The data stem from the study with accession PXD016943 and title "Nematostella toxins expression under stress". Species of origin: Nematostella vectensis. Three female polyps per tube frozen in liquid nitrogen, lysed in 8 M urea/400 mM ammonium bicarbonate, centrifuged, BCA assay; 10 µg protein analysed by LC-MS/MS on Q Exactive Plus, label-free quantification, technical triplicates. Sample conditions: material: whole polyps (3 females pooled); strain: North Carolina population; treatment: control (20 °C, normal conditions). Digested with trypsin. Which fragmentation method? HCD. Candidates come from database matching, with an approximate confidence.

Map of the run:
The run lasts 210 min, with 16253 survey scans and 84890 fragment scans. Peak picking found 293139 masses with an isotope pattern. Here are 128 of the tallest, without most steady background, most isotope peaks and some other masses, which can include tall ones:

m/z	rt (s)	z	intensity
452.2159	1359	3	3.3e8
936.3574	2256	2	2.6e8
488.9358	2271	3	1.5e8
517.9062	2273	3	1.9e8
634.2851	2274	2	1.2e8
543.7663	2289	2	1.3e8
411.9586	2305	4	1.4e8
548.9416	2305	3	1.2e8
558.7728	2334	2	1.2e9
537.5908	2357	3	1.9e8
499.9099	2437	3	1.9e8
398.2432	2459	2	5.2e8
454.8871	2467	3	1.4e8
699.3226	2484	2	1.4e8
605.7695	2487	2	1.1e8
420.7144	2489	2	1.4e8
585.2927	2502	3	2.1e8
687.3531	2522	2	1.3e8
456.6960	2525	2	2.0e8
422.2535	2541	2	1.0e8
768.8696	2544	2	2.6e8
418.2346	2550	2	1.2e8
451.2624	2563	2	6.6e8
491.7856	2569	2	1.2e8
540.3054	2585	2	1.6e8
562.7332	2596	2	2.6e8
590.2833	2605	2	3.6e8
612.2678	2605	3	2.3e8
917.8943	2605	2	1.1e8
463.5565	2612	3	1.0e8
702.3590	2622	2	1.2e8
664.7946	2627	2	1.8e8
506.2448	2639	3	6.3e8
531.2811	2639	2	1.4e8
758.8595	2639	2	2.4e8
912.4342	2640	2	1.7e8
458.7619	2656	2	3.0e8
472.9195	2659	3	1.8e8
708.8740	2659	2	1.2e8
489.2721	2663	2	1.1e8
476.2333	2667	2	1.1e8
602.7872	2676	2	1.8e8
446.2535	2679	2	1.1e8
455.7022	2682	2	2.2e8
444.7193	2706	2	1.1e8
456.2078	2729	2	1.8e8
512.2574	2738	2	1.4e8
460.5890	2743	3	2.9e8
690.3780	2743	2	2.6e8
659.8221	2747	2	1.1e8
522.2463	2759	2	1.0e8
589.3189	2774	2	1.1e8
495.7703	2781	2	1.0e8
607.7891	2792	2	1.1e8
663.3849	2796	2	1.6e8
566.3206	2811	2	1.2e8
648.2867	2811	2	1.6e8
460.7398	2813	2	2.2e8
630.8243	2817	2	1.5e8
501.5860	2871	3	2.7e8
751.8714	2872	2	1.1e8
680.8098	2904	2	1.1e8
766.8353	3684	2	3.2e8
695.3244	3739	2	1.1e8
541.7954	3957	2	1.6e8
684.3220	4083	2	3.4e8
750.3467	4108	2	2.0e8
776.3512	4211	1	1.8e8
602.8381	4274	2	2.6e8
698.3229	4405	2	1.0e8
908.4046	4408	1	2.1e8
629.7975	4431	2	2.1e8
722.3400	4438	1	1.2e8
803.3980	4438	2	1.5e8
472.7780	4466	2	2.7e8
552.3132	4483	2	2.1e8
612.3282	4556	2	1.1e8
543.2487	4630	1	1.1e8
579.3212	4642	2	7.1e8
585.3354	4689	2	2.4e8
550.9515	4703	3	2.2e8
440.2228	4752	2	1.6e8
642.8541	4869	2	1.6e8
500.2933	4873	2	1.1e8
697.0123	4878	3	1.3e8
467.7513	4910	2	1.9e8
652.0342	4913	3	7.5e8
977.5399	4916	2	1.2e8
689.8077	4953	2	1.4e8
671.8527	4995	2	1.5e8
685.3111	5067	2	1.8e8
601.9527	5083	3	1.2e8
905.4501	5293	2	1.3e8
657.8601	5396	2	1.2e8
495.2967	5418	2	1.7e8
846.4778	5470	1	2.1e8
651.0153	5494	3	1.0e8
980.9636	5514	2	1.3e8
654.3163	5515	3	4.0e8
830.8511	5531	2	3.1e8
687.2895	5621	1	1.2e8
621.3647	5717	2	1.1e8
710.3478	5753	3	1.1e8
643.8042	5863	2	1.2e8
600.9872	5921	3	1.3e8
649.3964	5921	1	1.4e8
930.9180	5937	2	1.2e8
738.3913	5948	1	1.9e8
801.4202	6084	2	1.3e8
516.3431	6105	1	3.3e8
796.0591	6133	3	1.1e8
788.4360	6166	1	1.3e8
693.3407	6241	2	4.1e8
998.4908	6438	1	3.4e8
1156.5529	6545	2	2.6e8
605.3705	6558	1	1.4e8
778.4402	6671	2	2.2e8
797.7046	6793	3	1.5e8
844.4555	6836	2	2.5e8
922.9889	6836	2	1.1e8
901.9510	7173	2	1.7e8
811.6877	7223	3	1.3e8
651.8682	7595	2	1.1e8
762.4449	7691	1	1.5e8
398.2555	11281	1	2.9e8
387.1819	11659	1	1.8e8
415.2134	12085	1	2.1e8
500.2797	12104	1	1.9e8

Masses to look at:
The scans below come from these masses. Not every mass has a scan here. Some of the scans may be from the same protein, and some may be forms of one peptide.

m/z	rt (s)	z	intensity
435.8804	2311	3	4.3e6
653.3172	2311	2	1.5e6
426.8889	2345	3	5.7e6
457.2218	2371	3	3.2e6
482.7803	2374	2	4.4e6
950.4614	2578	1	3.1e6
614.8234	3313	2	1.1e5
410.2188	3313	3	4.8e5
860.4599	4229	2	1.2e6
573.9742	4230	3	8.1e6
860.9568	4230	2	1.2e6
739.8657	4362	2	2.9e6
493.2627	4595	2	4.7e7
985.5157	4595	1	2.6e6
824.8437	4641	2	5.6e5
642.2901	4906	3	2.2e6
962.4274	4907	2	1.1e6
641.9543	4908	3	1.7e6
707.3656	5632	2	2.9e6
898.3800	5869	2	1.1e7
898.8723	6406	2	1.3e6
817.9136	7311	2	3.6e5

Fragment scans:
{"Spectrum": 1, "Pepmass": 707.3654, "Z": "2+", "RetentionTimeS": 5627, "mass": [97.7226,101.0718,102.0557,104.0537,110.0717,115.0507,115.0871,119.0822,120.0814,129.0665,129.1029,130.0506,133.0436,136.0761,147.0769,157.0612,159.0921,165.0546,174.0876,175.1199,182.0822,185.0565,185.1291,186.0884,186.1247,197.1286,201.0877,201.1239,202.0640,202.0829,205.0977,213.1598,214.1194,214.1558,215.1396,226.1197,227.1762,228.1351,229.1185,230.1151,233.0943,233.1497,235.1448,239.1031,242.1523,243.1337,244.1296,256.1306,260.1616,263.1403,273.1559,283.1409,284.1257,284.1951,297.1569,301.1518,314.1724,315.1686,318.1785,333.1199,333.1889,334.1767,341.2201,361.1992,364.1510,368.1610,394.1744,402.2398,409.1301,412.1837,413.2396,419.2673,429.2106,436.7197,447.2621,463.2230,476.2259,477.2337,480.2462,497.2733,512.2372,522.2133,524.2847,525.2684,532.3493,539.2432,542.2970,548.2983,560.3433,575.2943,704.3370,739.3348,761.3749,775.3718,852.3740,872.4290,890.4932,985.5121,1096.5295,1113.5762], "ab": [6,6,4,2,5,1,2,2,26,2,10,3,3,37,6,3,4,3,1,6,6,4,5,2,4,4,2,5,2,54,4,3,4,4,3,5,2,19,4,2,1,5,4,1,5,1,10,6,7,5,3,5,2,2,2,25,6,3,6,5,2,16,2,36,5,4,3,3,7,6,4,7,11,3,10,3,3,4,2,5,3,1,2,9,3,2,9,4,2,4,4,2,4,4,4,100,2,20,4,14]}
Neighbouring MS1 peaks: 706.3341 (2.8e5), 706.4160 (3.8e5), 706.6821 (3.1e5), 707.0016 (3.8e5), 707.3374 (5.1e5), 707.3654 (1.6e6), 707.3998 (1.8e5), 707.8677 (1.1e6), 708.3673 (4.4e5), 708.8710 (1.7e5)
Sequence: SNVQLPAEVDWR (0.99)
Protein: Cathepsin L (NEMVEDRAFT_v1g180651, A7RPY5)
Ion assignments: 175.12 = y1; 361.20 = y2; 476.23 = y3; 575.29 = y4; 704.34 = y5; 775.37 = y6; 872.43 = y7; 436.72 = y7^2; 985.51 = y8; 1113.58 = y9; 202.08 = b2; 301.15 = b3; 429.21 = b4; 542.30 = b5; 185.06 = b2-NH3; 283.14 = b3-H2O; 284.13 = b3-NH3; 412.18 = b4-NH3; 524.28 = b5-H2O; 525.27 = b5-NH3; 174.09 = a2; 273.16 = a3; 186.12 = int NV-CO; 201.09 = int AE; 201.12 = int EV-CO; 214.12 = int NV; 214.16 = int QL-CO; 228.14 = int VQ; 229.12 = int EV; 242.15 = int QL; 341.22 = int VQL; 512.24 = int PAEVD; 101.07 = Q immonium; 102.06 = E immonium; 159.09 = W immonium

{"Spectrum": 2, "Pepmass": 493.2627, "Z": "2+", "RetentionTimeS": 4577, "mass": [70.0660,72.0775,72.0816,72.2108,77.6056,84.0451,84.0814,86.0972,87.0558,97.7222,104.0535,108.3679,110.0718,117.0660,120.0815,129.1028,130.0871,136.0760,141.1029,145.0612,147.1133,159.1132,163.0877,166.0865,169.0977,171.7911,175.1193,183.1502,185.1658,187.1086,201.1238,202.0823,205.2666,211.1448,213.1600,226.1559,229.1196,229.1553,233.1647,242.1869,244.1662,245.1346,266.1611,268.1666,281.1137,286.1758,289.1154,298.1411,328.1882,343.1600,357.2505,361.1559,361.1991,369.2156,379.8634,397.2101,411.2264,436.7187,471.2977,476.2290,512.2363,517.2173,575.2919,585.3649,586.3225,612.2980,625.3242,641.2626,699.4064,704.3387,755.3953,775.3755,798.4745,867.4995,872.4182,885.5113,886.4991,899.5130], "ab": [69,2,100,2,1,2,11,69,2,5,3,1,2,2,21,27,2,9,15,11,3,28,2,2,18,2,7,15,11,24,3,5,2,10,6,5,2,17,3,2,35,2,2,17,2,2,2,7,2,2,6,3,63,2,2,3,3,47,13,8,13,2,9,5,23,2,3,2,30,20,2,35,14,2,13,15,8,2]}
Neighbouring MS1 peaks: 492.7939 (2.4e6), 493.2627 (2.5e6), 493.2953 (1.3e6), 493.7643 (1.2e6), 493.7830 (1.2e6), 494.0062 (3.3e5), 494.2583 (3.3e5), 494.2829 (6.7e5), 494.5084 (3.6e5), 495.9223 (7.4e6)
Against scan 1, this peptide measures about 428.21 Da lighter. Recurring here: that scan's y1, y2, y3, y4, y5, y6 and y7^2.
Sequence: LPAEVDWR (0.99)
Protein: Cathepsin L (NEMVEDRAFT_v1g180651, A7RPY5)
Ion assignments: 175.12 = y1; 361.20 = y2; 476.23 = y3; 575.29 = y4; 704.34 = y5; 775.38 = y6; 436.72 = y7^2; 211.14 = b2; 411.23 = b4; 625.32 = b6; 183.15 = a2; 141.10 = int PA-CO; 169.10 = int PA; 201.12 = int EV-CO; 229.12 = int EV; 298.14 = int PAE; 397.21 = int PAEV; 512.24 = int PAEVD; 70.07 = P immonium; 72.08 = V immonium; 84.05 = E-H2O immonium; 86.10 = L/I immonium

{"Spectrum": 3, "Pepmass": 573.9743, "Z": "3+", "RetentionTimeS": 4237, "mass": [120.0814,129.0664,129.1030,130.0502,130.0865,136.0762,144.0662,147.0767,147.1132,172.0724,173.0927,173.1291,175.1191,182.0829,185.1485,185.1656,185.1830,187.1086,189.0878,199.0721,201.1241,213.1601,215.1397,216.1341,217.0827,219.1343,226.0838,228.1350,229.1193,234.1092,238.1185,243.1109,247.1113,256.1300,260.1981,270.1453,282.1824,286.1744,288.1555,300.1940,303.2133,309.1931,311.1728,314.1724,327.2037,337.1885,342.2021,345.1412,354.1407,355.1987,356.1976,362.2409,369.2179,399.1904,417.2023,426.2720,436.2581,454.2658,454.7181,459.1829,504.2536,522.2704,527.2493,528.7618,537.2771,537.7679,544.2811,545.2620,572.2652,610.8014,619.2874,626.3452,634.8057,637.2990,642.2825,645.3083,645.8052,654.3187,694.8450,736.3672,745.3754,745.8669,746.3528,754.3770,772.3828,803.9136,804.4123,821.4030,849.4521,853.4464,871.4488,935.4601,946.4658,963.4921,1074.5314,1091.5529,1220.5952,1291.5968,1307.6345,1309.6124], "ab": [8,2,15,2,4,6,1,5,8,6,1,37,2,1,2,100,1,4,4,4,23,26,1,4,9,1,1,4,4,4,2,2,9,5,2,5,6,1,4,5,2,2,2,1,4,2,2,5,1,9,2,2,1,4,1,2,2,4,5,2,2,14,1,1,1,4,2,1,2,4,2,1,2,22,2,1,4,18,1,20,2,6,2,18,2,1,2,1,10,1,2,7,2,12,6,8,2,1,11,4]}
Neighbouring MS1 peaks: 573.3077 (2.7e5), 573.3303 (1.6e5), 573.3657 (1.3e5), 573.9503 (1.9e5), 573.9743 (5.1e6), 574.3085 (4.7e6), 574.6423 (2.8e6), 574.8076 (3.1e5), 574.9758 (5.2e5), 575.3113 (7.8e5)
Sequence: LVSLSEQNLVDC[Carbamidomethyl]SKK (0.99)
Protein: Cathepsin L (NEMVEDRAFT_v1g180651, A7RPY5)
Ion assignments: 147.11 = y1; 362.24 = y3; 522.27 = y4; 637.30 = y5; 736.37 = y6; 849.45 = y7; 963.49 = y8; 1091.55 = y9; 1220.60 = y10; 610.80 = y10^2; 1307.63 = y11; 654.32 = y11^2; 754.38 = y13^2; 803.91 = y14^2; 213.16 = b2; 300.19 = b3; 871.45 = b8; 129.10 = y1-H2O; 130.09 = y1-NH3; 619.29 = y5-H2O; 946.47 = y8-NH3; 1074.53 = y9-NH3; 537.28 = y9-H2O^2; 537.77 = y9-NH3^2; 645.31 = y11-H2O^2; 645.81 = y11-NH3^2; 745.38 = y13-H2O^2; 745.87 = y13-NH3^2; 282.18 = b3-H2O; 853.45 = b8-H2O; 185.17 = a2; 173.13 = int SL-CO; 187.11 = int VS; 189.09 = int SE-CO; 199.07 = int SE-H2O; 201.12 = int SL; 216.13 = int SK; 217.08 = int SE; 228.14 = int NL; 243.11 = int QN; 270.15 = int SLS-H2O; 288.16 = int SLS; 327.20 = int NLV; 345.14 = int SEQ; 417.20 = int SLSE; 459.18 = int SEQN; 804.41 = y14^2 M+1

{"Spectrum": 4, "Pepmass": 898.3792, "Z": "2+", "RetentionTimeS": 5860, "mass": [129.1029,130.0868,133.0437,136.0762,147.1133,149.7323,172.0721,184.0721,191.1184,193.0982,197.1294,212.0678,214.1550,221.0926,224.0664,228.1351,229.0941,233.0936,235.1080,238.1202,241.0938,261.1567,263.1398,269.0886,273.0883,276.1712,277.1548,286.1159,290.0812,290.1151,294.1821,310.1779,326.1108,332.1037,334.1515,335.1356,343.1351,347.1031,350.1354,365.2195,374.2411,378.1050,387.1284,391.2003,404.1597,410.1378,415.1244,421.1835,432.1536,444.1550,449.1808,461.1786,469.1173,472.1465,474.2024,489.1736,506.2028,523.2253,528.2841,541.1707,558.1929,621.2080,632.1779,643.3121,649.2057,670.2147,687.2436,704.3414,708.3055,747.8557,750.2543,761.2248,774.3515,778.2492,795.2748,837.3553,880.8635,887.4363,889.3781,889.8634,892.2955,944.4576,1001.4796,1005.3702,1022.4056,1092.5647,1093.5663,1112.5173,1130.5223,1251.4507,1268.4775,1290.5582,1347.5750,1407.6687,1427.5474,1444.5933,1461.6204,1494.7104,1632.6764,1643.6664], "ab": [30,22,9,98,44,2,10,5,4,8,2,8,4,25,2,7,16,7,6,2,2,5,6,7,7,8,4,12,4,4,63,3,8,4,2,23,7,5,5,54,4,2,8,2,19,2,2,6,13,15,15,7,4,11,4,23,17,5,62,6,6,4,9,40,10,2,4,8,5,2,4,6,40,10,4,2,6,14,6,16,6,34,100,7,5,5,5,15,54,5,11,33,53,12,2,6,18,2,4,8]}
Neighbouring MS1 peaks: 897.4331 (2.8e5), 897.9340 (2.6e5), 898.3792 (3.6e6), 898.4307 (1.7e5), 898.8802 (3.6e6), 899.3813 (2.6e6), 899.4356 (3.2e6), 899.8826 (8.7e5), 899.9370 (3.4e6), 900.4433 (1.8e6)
Sequence: YGNNGC[Carbamidomethyl]EGGLMDYAFK (0.99)
Protein: Cathepsin L (NEMVEDRAFT_v1g180651, A7RPY5)
Ion assignments: 147.11 = y1; 294.18 = y2; 365.22 = y3; 528.28 = y4; 643.31 = y5; 774.35 = y6; 887.44 = y7; 944.46 = y8; 1001.48 = y9; 1130.52 = y10; 1290.56 = y11; 1347.58 = y12; 1461.62 = y13; 1632.68 = y15; 221.09 = b2; 335.14 = b3; 449.18 = b4; 506.20 = b5; 795.27 = b7; 1022.41 = b10; 1268.48 = b12; 129.10 = y1-H2O; 130.09 = y1-NH3; 276.17 = y2-H2O; 277.15 = y2-NH3; 1112.52 = y10-H2O; 1444.59 = y13-NH3; 432.15 = b4-NH3; 489.17 = b5-NH3; 649.21 = b6-NH3; 778.25 = b7-NH3; 892.30 = b9-NH3; 1005.37 = b10-NH3; 1251.45 = b12-NH3; 193.10 = a2; 421.18 = a4; 889.38 = precursor-H2O^2; 889.86 = precursor-NH3^2; 172.07 = int GN; 228.14 = int GGL; 229.09 = int NN; 235.11 = int YA; 286.12 = int GNN; 290.08 = int C[Carbamidomethyl]E; 332.10 = int NGC[Carbamidomethyl]; 343.14 = int GNNG; 347.10 = int GC[Carbamidomethyl]E; 350.14 = int DYA; 410.14 = int MDY; 523.23 = int LMDY; 133.04 = C(cam) immonium; 136.08 = Y immonium

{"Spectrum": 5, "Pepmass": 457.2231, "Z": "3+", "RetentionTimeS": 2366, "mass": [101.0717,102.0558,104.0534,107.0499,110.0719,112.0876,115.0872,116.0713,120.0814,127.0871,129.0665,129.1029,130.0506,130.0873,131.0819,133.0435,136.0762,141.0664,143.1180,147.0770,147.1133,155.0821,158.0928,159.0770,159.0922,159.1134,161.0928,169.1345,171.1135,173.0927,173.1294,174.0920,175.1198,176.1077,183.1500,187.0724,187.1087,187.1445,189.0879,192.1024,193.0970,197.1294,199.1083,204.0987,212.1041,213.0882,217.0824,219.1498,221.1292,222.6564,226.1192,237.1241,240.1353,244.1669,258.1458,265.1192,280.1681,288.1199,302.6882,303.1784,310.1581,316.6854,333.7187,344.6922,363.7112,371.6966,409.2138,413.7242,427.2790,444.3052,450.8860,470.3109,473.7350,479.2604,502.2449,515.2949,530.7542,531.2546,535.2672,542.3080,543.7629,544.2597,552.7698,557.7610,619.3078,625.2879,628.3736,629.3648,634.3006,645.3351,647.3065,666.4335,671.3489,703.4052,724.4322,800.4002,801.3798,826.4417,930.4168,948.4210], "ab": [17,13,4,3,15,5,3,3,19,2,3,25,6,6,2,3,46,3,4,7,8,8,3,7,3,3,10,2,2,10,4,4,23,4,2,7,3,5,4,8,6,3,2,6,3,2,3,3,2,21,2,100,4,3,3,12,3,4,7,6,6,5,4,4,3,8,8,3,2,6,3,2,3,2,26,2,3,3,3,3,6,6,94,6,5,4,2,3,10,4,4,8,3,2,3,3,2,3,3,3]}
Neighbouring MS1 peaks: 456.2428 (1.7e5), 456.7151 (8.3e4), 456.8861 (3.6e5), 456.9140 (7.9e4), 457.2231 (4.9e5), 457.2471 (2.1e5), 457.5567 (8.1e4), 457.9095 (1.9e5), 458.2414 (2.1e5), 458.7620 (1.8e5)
Sequence: TYTGEEEDLRR selected as M+1 (0.99)
Protein: Cathepsin L (NEMVEDRAFT_v1g180651, A7RPY5)
Ion assignments: 175.12 = y1; 444.31 = y3; 222.66 = y3^2; 280.17 = y4^2; 344.69 = y5^2; 409.21 = y6^2; 473.74 = y7^2; 502.24 = y8^2; 552.77 = y9^2; 634.30 = y10^2; 265.12 = b2; 158.09 = y1-NH3; 427.28 = y3-NH3; 542.31 = y4-NH3; 671.35 = y5-NH3; 800.40 = y6-NH3; 543.76 = y9-H2O^2; 544.26 = y9-NH3^2; 237.12 = a2; 450.89 = precursor-H2O^3; 131.08 = int TG-CO; 141.07 = int TG-H2O; 159.08 = int TG; 187.07 = int GE; 288.12 = int TGE; 102.06 = E immonium; 112.09 = R-NH3 immonium; 136.08 = Y immonium

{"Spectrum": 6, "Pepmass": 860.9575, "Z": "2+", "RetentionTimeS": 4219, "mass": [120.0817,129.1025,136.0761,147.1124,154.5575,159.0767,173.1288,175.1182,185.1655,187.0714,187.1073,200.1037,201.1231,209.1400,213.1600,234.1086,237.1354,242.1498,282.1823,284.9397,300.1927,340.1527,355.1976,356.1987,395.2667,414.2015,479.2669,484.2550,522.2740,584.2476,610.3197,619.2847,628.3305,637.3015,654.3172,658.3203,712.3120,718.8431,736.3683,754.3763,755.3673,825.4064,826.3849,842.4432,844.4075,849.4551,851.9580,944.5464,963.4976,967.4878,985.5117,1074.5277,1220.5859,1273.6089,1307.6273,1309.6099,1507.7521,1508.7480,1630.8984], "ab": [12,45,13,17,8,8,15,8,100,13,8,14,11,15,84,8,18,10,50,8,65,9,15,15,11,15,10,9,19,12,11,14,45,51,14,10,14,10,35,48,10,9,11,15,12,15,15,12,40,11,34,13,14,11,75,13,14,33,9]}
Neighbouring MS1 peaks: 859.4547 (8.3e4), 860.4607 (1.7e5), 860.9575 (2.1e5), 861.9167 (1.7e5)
Sequence: LVSLSEQNLVDC[Carbamidomethyl]SKK selected as M+1 (0.99)
Protein: Cathepsin L (NEMVEDRAFT_v1g180651, A7RPY5)
Ion assignments: 147.11 = y1; 522.27 = y4; 637.30 = y5; 736.37 = y6; 849.46 = y7; 963.50 = y8; 1220.59 = y10; 1307.63 = y11; 654.32 = y11^2; 1507.75 = y13; 754.38 = y13^2; 213.16 = b2; 300.19 = b3; 129.10 = y1-H2O; 619.28 = y5-H2O; 1074.53 = y9-NH3; 282.18 = b3-H2O; 395.27 = b4-H2O; 185.17 = a2; 173.13 = int SL-CO; 187.11 = int VS; 201.12 = int SL; 1508.75 = y13 M+1

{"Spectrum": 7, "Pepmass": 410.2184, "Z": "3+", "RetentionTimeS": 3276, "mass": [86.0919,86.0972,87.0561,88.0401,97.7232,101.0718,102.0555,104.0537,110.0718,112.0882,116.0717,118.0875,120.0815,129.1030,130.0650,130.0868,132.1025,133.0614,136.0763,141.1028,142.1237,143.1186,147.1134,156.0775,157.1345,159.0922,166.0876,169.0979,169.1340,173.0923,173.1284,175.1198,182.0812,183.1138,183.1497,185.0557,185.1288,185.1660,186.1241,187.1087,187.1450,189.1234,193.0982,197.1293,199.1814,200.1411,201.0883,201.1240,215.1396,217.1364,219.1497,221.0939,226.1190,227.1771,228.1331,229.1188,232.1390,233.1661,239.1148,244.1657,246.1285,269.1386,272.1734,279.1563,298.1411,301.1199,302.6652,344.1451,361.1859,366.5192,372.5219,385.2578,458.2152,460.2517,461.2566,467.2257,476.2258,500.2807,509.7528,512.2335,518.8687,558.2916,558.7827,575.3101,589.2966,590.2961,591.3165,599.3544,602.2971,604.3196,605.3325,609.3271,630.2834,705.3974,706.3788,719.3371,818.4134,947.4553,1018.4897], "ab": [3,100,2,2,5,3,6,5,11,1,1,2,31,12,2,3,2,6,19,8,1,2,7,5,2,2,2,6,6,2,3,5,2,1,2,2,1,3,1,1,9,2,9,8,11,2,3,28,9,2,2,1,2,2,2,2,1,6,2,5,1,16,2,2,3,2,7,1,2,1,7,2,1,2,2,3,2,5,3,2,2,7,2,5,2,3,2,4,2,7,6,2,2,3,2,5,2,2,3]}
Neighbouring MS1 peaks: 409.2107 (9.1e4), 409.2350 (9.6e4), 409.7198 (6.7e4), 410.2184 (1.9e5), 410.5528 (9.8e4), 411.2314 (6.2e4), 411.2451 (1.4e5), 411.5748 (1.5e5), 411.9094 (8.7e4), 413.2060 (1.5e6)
Relative to scan 2, the neutral mass is about 243.12 Da heavier. Moved by the same mass: that scan's y2 to 604.32 (y4 here), y3 to 719.34 (y5 here), y4 to 818.41 (y6 here), y5 to 947.46 (y7 here), y6 to 1018.49 (y8 here).
Sequence: LPAEVDWRDK (0.85)
Protein: Cathepsin L (NEMVEDRAFT_v1g180651, A7RPY5)
Ion assignments: 147.11 = y1; 604.32 = y4; 302.67 = y4^2; 719.34 = y5; 818.41 = y6; 947.46 = y7; 1018.49 = y8; 509.75 = y8^2; 372.52 = y9^3; 129.10 = y1-H2O; 130.09 = y1-NH3; 183.15 = a2; 298.14 = int PAE; 344.15 = int EVD; 458.22 = int DWR; 512.23 = int PAEVD; 86.10 = L/I immonium; 88.04 = D immonium; 102.06 = E immonium; 112.09 = R-NH3 immonium; 159.09 = W immonium

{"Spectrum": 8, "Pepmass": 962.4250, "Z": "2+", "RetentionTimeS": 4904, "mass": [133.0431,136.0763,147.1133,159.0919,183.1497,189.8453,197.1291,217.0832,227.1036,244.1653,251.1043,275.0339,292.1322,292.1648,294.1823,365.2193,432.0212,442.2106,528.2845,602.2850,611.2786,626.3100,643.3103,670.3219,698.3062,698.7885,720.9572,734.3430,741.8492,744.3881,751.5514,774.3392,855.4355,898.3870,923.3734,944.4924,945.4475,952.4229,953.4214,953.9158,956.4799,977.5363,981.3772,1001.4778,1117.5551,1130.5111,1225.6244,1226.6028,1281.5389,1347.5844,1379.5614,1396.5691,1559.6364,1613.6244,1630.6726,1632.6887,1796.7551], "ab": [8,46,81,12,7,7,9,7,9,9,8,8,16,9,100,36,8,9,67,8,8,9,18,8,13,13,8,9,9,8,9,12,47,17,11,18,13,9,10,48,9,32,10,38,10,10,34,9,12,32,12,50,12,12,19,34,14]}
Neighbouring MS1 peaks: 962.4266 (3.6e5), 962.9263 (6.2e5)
Compared with scan 4, the neutral mass is about 128.09 Da heavier. Recurring here: that scan's y2, y3, y4, y5, y9, y10, y12 and y15. Shifted by that mass: scan 4's b7 to 923.37 (b8 here), b12 to 1396.57 (b13 here).
Sequence: KYGNNGC[Carbamidomethyl]EGGLMDYAFK (0.99)
Protein: Cathepsin L (NEMVEDRAFT_v1g180651, A7RPY5)
Ion assignments: 147.11 = y1; 294.18 = y2; 365.22 = y3; 528.28 = y4; 643.31 = y5; 1001.48 = y9; 1130.51 = y10; 1347.58 = y12; 1632.69 = y15; 898.39 = y16^2; 292.16 = b2; 923.37 = b8; 1281.54 = b12; 1396.57 = b13; 698.79 = b13^2; 1559.64 = b14; 1630.67 = b15; 1613.62 = b15-NH3; 953.42 = precursor-H2O^2; 953.92 = precursor-NH3^2; 133.04 = C(cam) immonium; 136.08 = Y immonium

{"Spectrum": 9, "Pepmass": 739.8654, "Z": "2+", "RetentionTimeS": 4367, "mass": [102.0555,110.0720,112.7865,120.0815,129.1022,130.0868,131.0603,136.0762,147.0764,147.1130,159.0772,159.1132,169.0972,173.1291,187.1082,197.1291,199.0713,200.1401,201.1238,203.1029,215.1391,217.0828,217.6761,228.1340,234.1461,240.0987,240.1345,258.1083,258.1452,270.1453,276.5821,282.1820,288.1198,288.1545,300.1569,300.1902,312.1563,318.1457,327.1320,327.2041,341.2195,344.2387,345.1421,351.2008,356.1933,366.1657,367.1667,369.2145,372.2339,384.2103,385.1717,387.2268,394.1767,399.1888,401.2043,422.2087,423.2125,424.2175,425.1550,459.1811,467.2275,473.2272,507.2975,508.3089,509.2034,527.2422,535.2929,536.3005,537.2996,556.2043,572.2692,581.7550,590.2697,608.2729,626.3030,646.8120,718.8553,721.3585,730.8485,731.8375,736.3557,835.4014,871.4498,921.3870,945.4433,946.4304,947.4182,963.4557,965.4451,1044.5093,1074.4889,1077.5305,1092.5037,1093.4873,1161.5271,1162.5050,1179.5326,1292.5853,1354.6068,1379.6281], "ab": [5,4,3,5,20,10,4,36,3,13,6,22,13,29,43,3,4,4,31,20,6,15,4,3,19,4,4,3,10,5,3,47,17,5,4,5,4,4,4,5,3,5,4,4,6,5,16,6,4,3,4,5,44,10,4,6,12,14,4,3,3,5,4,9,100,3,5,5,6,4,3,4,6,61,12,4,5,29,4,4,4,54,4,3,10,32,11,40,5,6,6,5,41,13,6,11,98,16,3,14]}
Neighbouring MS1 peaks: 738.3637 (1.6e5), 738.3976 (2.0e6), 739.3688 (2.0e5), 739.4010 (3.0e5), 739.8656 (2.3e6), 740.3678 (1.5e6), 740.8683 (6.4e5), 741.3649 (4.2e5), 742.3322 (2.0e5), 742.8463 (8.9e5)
Sequence: VSLSEQNLVDC[Carbamidomethyl]SK (0.99)
Protein: Cathepsin L (NEMVEDRAFT_v1g180651, A7RPY5)
Ion assignments: 147.11 = y1; 234.15 = y2; 394.18 = y3; 509.20 = y4; 608.27 = y5; 721.36 = y6; 835.40 = y7; 963.46 = y8; 1092.50 = y9; 1179.53 = y10; 590.27 = y10^2; 646.81 = y11^2; 187.11 = b2; 300.19 = b3; 387.23 = b4; 871.45 = b8; 129.10 = y1-H2O; 130.09 = y1-NH3; 945.44 = y8-H2O; 946.43 = y8-NH3; 473.23 = y8-H2O^2; 1074.49 = y9-H2O; 1161.53 = y10-H2O; 1162.51 = y10-NH3; 581.76 = y10-NH3^2; 169.10 = b2-H2O; 282.18 = b3-H2O; 369.21 = b4-H2O; 159.11 = a2; 730.85 = precursor-H2O^2; 173.13 = int SL-CO; 199.07 = int SE-H2O; 200.14 = int NL-CO; 201.12 = int SL; 217.08 = int SE; 228.13 = int NL; 240.10 = int EQ-H2O; 258.11 = int EQ; 270.15 = int SLS-H2O; 288.15 = int SLS; 327.13 = int SEQ-H2O; 327.20 = int NLV; 345.14 = int SEQ; 356.19 = int QNL; 459.18 = int SEQN; 102.06 = E immonium

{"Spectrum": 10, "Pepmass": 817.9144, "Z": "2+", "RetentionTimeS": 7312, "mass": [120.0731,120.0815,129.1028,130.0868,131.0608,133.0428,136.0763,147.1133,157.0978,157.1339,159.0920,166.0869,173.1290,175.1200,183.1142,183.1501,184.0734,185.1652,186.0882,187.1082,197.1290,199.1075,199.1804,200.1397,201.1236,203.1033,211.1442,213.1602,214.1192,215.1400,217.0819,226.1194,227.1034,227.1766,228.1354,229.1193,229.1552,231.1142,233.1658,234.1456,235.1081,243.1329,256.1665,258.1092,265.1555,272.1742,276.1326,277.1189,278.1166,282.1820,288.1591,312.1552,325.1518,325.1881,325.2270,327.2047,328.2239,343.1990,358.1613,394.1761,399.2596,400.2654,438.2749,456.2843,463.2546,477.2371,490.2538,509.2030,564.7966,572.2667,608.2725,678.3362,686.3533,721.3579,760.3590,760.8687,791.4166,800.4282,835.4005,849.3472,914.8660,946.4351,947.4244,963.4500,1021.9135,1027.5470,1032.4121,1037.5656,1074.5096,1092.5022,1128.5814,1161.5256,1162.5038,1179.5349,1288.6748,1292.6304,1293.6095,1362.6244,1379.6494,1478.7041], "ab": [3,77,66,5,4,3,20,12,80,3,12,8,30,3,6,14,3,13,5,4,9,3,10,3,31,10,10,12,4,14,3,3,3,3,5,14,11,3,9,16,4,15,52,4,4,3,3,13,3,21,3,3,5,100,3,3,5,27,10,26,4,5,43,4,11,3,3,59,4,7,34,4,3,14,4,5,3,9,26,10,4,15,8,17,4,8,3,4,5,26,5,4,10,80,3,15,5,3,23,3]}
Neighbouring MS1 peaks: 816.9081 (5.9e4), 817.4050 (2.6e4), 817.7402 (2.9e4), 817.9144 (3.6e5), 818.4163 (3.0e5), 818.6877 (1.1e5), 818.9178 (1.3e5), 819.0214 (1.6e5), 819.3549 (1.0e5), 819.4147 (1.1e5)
Relative to scan 9, this peptide measures about 156.10 Da heavier. Shared peaks include that scan's y2, y3, y4, y5, y6, y7, y9 and y10. Shifted by that mass: scan 9's b2 to 343.20 (b3 here), b3 to 456.28 (b4 here), b8 to 1027.55 (b9 here).
Sequence: [Carbamyl]-LVSLSEQNLVDC[Carbamidomethyl]SK (0.90)
Protein: Cathepsin L (NEMVEDRAFT_v1g180651, A7RPY5)
Ion assignments: 147.11 = y1; 234.15 = y2; 394.18 = y3; 509.20 = y4; 608.27 = y5; 721.36 = y6; 835.40 = y7; 1092.50 = y9; 1179.53 = y10; 1292.63 = y11; 1379.65 = y12; 157.10 = b1; 256.17 = b2; 343.20 = b3; 456.28 = b4; 1027.55 = b9; 130.09 = y1-NH3; 946.44 = y8-NH3; 1161.53 = y10-H2O; 1162.50 = y10-NH3; 1362.62 = y12-NH3; 325.19 = b3-H2O; 438.27 = b4-H2O; 129.10 = a1; 173.13 = int SL-CO; 183.11 = int SL-H2O; 185.17 = int LV-CO; 187.11 = int VS; 200.14 = int NL-CO; 201.12 = int SL; 213.16 = int LV; 217.08 = int SE; 228.14 = int NL; 258.11 = int EQ; 288.16 = int SLS; 327.20 = int NLV; 133.04 = C(cam) immonium

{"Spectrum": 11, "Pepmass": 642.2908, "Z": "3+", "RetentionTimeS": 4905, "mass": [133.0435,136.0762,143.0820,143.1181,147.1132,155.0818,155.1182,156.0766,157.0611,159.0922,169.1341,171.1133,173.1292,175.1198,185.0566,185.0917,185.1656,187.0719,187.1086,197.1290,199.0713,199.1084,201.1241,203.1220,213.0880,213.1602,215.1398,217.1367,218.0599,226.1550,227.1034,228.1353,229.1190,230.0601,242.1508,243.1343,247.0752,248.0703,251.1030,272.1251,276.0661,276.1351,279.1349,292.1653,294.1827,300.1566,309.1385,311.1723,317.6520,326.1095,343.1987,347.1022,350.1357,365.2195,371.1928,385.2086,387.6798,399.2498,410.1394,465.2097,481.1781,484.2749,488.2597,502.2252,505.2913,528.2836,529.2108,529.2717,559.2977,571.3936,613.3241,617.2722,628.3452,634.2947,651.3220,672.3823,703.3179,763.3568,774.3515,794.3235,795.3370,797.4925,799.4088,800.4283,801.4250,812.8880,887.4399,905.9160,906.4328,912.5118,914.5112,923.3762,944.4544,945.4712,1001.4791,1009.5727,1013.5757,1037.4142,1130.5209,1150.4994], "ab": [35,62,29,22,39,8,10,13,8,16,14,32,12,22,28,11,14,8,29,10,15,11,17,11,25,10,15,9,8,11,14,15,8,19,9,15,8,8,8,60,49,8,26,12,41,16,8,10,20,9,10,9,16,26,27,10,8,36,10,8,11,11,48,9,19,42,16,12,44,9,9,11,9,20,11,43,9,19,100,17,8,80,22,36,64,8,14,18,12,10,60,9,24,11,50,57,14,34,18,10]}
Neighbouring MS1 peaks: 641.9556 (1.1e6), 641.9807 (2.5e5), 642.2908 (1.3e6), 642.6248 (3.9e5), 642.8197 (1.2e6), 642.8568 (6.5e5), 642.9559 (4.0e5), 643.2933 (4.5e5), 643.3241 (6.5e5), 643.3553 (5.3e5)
Sequence: KYGNNGC[Carbamidomethyl]EGGLMDYAFK selected as M+1 (0.99)
Protein: Cathepsin L (NEMVEDRAFT_v1g180651, A7RPY5)
Ion assignments: 147.11 = y1; 294.18 = y2; 365.22 = y3; 528.28 = y4; 774.35 = y6; 387.68 = y6^2; 887.44 = y7; 944.45 = y8; 1001.48 = y9; 1130.52 = y10; 292.17 = b2; 634.29 = b6; 317.65 = b6^2; 794.32 = b7; 923.38 = b8; 1037.41 = b10; 1150.50 = b11; 617.27 = b6-NH3; 309.14 = b6-NH3^2; 228.14 = int GGL; 347.10 = int GC[Carbamidomethyl]E; 350.14 = int DYA; 410.14 = int MDY; 481.18 = int MDYA; 133.04 = C(cam) immonium; 136.08 = Y immonium

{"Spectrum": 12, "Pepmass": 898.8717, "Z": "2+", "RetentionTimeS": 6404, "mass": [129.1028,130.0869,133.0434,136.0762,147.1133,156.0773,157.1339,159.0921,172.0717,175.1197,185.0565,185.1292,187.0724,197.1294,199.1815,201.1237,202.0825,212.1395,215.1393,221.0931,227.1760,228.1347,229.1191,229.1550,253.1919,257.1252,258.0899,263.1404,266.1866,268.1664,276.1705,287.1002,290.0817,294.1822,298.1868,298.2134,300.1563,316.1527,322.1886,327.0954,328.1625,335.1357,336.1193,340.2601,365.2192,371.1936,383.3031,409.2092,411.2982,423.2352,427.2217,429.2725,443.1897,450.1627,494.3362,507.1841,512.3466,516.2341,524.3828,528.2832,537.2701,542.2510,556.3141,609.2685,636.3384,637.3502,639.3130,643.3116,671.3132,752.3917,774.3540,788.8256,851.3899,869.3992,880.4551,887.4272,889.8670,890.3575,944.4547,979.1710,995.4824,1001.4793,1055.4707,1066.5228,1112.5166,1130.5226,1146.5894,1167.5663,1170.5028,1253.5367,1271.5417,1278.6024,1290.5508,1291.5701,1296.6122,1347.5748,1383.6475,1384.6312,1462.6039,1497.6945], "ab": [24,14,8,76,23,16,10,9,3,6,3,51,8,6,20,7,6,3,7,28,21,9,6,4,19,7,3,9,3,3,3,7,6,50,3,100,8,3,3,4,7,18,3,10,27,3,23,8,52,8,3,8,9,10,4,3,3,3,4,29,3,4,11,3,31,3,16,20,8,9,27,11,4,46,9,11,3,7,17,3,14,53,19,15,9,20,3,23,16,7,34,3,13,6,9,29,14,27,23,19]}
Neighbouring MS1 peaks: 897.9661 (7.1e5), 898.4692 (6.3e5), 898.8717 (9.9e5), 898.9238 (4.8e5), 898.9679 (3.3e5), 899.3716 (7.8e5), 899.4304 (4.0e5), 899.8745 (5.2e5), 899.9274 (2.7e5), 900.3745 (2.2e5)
Compared with scan 4, the neutral mass is about 0.99 Da heavier. The peaks in common include scan 4's y5, y6, y7, y8, y9, y10, y11 and y12. Moved by the same mass: scan 4's b4 to 450.16, b5 to 507.18, y13 to 1462.60.
Sequence: YGNN[Deamidated]GC[Carbamidomethyl]EGGLMDYAFK (0.99)
Protein: Cathepsin L (NEMVEDRAFT_v1g180651, A7RPY5)
Ion assignments: 147.11 = y1; 294.18 = y2; 365.22 = y3; 528.28 = y4; 643.31 = y5; 774.35 = y6; 887.43 = y7; 944.45 = y8; 1001.48 = y9; 1130.52 = y10; 1290.55 = y11; 1347.57 = y12; 1462.60 = y13; 788.83 = y14^2; 221.09 = b2; 335.14 = b3; 450.16 = b4; 507.18 = b5; 129.10 = y1-H2O; 130.09 = y1-NH3; 276.17 = y2-H2O; 1112.52 = y10-H2O; 889.87 = precursor-H2O^2; 890.36 = precursor-NH3^2; 228.13 = int GGL; 287.10 = int GNN[Deamidated]; 133.04 = C(cam) immonium; 136.08 = Y immonium

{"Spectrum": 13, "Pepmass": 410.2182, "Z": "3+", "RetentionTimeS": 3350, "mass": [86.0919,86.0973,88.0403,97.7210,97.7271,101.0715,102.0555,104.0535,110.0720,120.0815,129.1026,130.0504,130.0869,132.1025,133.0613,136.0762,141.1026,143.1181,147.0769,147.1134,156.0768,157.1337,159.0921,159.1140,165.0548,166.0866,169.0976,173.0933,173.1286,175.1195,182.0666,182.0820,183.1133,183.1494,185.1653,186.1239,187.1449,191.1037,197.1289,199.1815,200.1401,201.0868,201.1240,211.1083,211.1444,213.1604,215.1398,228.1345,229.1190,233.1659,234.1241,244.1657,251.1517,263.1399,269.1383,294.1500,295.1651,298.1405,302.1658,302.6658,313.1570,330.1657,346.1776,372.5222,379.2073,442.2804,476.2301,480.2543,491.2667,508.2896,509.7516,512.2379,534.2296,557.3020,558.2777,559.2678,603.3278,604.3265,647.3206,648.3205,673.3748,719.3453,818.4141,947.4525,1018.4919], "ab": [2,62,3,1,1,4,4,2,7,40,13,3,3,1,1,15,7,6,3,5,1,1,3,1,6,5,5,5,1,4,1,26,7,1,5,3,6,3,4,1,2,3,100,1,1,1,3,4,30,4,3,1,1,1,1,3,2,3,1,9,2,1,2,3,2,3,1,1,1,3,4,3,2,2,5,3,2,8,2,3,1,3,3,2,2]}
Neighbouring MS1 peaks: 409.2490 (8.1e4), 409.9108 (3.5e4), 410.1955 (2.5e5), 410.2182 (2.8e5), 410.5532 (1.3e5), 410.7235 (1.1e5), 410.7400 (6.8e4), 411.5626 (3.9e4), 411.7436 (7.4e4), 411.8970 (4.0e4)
Same precursor as scan 7. The peaks in common include scan 7's y4, y4^2, y5, y6, y7, y8, y8^2 and y9^3.
Sequence: LPAEVDWRDK (0.95)
Protein: Cathepsin L (NEMVEDRAFT_v1g180651, A7RPY5)
Ion assignments: 147.11 = y1; 604.33 = y4; 302.67 = y4^2; 719.35 = y5; 818.41 = y6; 947.45 = y7; 1018.49 = y8; 509.75 = y8^2; 558.28 = y9^2; 372.52 = y9^3; 211.14 = b2; 129.10 = y1-H2O; 130.09 = y1-NH3; 294.15 = y4-NH3^2; 183.15 = a2; 298.14 = int PAE; 512.24 = int PAEVD; 86.10 = L/I immonium; 88.04 = D immonium; 102.06 = E immonium; 159.09 = W immonium

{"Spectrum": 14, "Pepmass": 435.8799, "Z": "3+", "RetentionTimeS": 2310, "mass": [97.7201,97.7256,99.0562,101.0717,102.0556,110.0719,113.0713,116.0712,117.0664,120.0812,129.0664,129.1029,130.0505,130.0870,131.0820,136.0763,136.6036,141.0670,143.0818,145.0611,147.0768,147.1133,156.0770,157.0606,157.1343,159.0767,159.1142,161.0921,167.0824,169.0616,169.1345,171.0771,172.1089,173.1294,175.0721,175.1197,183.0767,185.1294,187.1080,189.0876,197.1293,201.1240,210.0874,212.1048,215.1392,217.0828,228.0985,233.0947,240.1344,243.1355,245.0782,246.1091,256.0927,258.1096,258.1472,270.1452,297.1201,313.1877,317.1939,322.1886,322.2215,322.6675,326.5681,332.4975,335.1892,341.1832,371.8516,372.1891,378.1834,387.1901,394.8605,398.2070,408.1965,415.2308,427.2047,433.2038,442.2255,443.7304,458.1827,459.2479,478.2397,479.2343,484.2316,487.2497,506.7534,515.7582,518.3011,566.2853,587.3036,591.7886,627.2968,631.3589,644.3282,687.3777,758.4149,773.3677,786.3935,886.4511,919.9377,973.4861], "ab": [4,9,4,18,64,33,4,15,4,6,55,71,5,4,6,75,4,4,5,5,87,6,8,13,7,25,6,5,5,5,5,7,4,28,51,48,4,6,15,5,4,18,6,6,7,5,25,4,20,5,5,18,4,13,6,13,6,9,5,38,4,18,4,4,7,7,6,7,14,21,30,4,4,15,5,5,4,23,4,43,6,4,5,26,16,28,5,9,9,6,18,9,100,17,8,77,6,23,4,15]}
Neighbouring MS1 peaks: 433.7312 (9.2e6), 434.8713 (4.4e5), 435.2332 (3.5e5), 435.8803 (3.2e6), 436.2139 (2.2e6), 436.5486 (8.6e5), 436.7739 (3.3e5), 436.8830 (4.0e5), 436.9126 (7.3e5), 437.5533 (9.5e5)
Sequence: SSTGSLEGQHFR (0.99)
Protein: Cathepsin L (NEMVEDRAFT_v1g180651, A7RPY5)
Ion assignments: 175.12 = y1; 322.19 = y2; 459.25 = y3; 587.30 = y4; 644.33 = y5; 322.67 = y5^2; 773.37 = y6; 387.19 = y6^2; 886.45 = y7; 443.73 = y7^2; 973.49 = y8; 487.25 = y8^2; 515.76 = y9^2; 566.29 = y10^2; 175.07 = b2; 442.23 = y3-NH3; 627.30 = y5-NH3; 378.18 = y6-H2O^2; 478.24 = y8-H2O^2; 506.75 = y9-H2O^2; 157.06 = b2-H2O; 258.11 = b3-H2O; 147.08 = a2; 117.07 = int GS-CO; 131.08 = int TG-CO; 141.07 = int TG-H2O; 145.06 = int GS; 159.08 = int TG; 161.09 = int ST-CO; 171.08 = int ST-H2O; 173.13 = int SL-CO; 189.09 = int ST; 201.12 = int SL; 215.14 = int LE-CO; 228.10 = int STG-H2O; 240.13 = int GSL-H2O; 243.14 = int LE; 246.11 = int STG; 258.15 = int GSL; 101.07 = Q immonium; 102.06 = E immonium; 110.07 = H immonium; 120.08 = F immonium

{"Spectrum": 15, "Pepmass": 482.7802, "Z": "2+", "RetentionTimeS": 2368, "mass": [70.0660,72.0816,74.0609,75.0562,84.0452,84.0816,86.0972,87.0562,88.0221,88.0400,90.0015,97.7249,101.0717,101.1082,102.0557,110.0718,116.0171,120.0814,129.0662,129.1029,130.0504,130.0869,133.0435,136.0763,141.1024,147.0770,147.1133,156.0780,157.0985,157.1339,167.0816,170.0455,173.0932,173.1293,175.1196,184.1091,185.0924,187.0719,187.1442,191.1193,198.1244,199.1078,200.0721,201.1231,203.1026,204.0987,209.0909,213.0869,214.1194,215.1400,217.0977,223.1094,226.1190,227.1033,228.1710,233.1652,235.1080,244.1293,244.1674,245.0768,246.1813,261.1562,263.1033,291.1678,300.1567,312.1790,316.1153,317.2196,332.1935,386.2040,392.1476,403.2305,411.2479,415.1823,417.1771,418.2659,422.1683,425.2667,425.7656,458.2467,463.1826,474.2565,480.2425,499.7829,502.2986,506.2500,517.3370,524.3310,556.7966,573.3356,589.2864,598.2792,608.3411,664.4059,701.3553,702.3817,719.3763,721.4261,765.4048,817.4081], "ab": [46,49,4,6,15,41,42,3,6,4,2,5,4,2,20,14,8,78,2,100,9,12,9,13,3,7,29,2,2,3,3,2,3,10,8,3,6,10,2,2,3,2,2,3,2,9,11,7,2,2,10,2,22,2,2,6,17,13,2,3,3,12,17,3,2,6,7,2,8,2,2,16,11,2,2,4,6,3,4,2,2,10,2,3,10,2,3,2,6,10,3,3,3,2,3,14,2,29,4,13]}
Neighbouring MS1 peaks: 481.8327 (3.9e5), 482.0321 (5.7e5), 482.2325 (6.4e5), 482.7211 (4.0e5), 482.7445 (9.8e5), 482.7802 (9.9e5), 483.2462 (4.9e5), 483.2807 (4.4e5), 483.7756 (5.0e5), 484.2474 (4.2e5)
Sequence: DKGFVTAVK (0.99)
Protein: Cathepsin L (NEMVEDRAFT_v1g180651, A7RPY5)
Ion assignments: 147.11 = y1; 246.18 = y2; 317.22 = y3; 418.27 = y4; 517.34 = y5; 664.41 = y6; 721.43 = y7; 425.27 = y8^2; 244.13 = b2; 719.38 = b7; 129.10 = y1-H2O; 130.09 = y1-NH3; 228.17 = y2-H2O; 201.12 = y4-NH3^2; 226.12 = b2-H2O; 227.10 = b2-NH3; 88.04 = a1; 72.08 = V immonium; 74.06 = T immonium; 84.08 = K-NH3 immonium; 101.11 = K immonium; 120.08 = F immonium

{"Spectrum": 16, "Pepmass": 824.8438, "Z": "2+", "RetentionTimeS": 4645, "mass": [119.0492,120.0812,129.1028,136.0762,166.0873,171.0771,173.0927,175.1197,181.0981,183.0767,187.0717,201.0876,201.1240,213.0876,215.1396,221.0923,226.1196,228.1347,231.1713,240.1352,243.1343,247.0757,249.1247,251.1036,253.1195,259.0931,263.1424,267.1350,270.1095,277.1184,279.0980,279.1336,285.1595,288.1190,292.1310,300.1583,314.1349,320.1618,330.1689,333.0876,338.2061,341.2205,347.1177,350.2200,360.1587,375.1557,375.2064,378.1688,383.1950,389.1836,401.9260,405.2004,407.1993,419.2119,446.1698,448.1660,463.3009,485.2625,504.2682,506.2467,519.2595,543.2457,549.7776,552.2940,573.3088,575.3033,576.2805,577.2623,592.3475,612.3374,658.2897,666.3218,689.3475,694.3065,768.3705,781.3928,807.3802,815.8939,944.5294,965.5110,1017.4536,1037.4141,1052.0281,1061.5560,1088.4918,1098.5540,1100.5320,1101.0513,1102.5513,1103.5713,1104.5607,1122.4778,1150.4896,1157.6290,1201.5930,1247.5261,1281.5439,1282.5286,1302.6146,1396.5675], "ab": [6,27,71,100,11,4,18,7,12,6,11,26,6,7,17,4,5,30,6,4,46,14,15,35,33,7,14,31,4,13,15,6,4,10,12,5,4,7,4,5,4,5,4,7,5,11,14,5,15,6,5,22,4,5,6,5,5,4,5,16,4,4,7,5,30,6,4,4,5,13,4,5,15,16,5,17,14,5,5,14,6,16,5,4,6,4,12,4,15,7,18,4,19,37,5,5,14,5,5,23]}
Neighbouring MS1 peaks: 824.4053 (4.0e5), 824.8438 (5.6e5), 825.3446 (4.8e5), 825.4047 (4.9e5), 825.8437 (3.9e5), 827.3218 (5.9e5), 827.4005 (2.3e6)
Relative to scan 8, this peptide measures about 275.16 Da lighter. Shared peaks include scan 8's b12 and b13. Moved by the same mass: scan 8's y4 to 253.12 (y2 here).
Sequence: KYGNNGC[Carbamidomethyl]EGGLMDYA (0.80)
Protein: Cathepsin L (NEMVEDRAFT_v1g180651, A7RPY5), if the peptide is right
Ion assignments: 253.12 = y2; 1037.41 = b10; 1150.49 = b11; 1281.54 = b12; 1396.57 = b13; 136.08 = Y immonium

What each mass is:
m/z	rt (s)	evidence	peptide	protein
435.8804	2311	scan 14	SSTGSLEGQHFR	Cathepsin L (A7RPY5)
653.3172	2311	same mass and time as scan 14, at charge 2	SSTGSLEGQHFR	Cathepsin L (A7RPY5)
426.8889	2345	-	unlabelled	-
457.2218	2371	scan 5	TYTGEEEDLRR selected as M+1	Cathepsin L (A7RPY5)
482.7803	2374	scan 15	DKGFVTAVK	Cathepsin L (A7RPY5)
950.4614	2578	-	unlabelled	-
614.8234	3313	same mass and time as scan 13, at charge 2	LPAEVDWRDK	Cathepsin L (A7RPY5)
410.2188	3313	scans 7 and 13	LPAEVDWRDK	Cathepsin L (A7RPY5)
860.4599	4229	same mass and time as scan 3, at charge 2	LVSLSEQNLVDC[Carbamidomethyl]SKK	Cathepsin L (A7RPY5)
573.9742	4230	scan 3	LVSLSEQNLVDC[Carbamidomethyl]SKK	Cathepsin L (A7RPY5)
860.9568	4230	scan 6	LVSLSEQNLVDC[Carbamidomethyl]SKK selected as M+1	Cathepsin L (A7RPY5)
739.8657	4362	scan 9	VSLSEQNLVDC[Carbamidomethyl]SK	Cathepsin L (A7RPY5)
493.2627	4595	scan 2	LPAEVDWR	Cathepsin L (A7RPY5)
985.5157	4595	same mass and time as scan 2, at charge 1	LPAEVDWR	Cathepsin L (A7RPY5)
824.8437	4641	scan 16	KYGNNGC[Carbamidomethyl]EGGLMDYA (uncertain)	Cathepsin L (A7RPY5), if the peptide is right
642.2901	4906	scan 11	KYGNNGC[Carbamidomethyl]EGGLMDYAFK selected as M+1	Cathepsin L (A7RPY5)
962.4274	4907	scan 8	KYGNNGC[Carbamidomethyl]EGGLMDYAFK	Cathepsin L (A7RPY5)
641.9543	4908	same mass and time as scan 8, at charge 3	KYGNNGC[Carbamidomethyl]EGGLMDYAFK	Cathepsin L (A7RPY5)
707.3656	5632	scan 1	SNVQLPAEVDWR	Cathepsin L (A7RPY5)
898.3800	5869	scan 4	YGNNGC[Carbamidomethyl]EGGLMDYAFK	Cathepsin L (A7RPY5)
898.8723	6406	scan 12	YGNN[Deamidated]GC[Carbamidomethyl]EGGLMDYAFK	Cathepsin L (A7RPY5)
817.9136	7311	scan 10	[Carbamyl]-LVSLSEQNLVDC[Carbamidomethyl]SK	Cathepsin L (A7RPY5)

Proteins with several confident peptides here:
- Scans 1, 2, 3, 4, 5, 6, 7, 8, 9, 10, 11, 12, 13, 14 and 15: 11 peptides of Cathepsin L (NEMVEDRAFT_v1g180651, A7RPY5). These scans cover residues 37-47, 105-125, 137-148 and 153-183 of its 325 residues. Scan 16 may belong here too.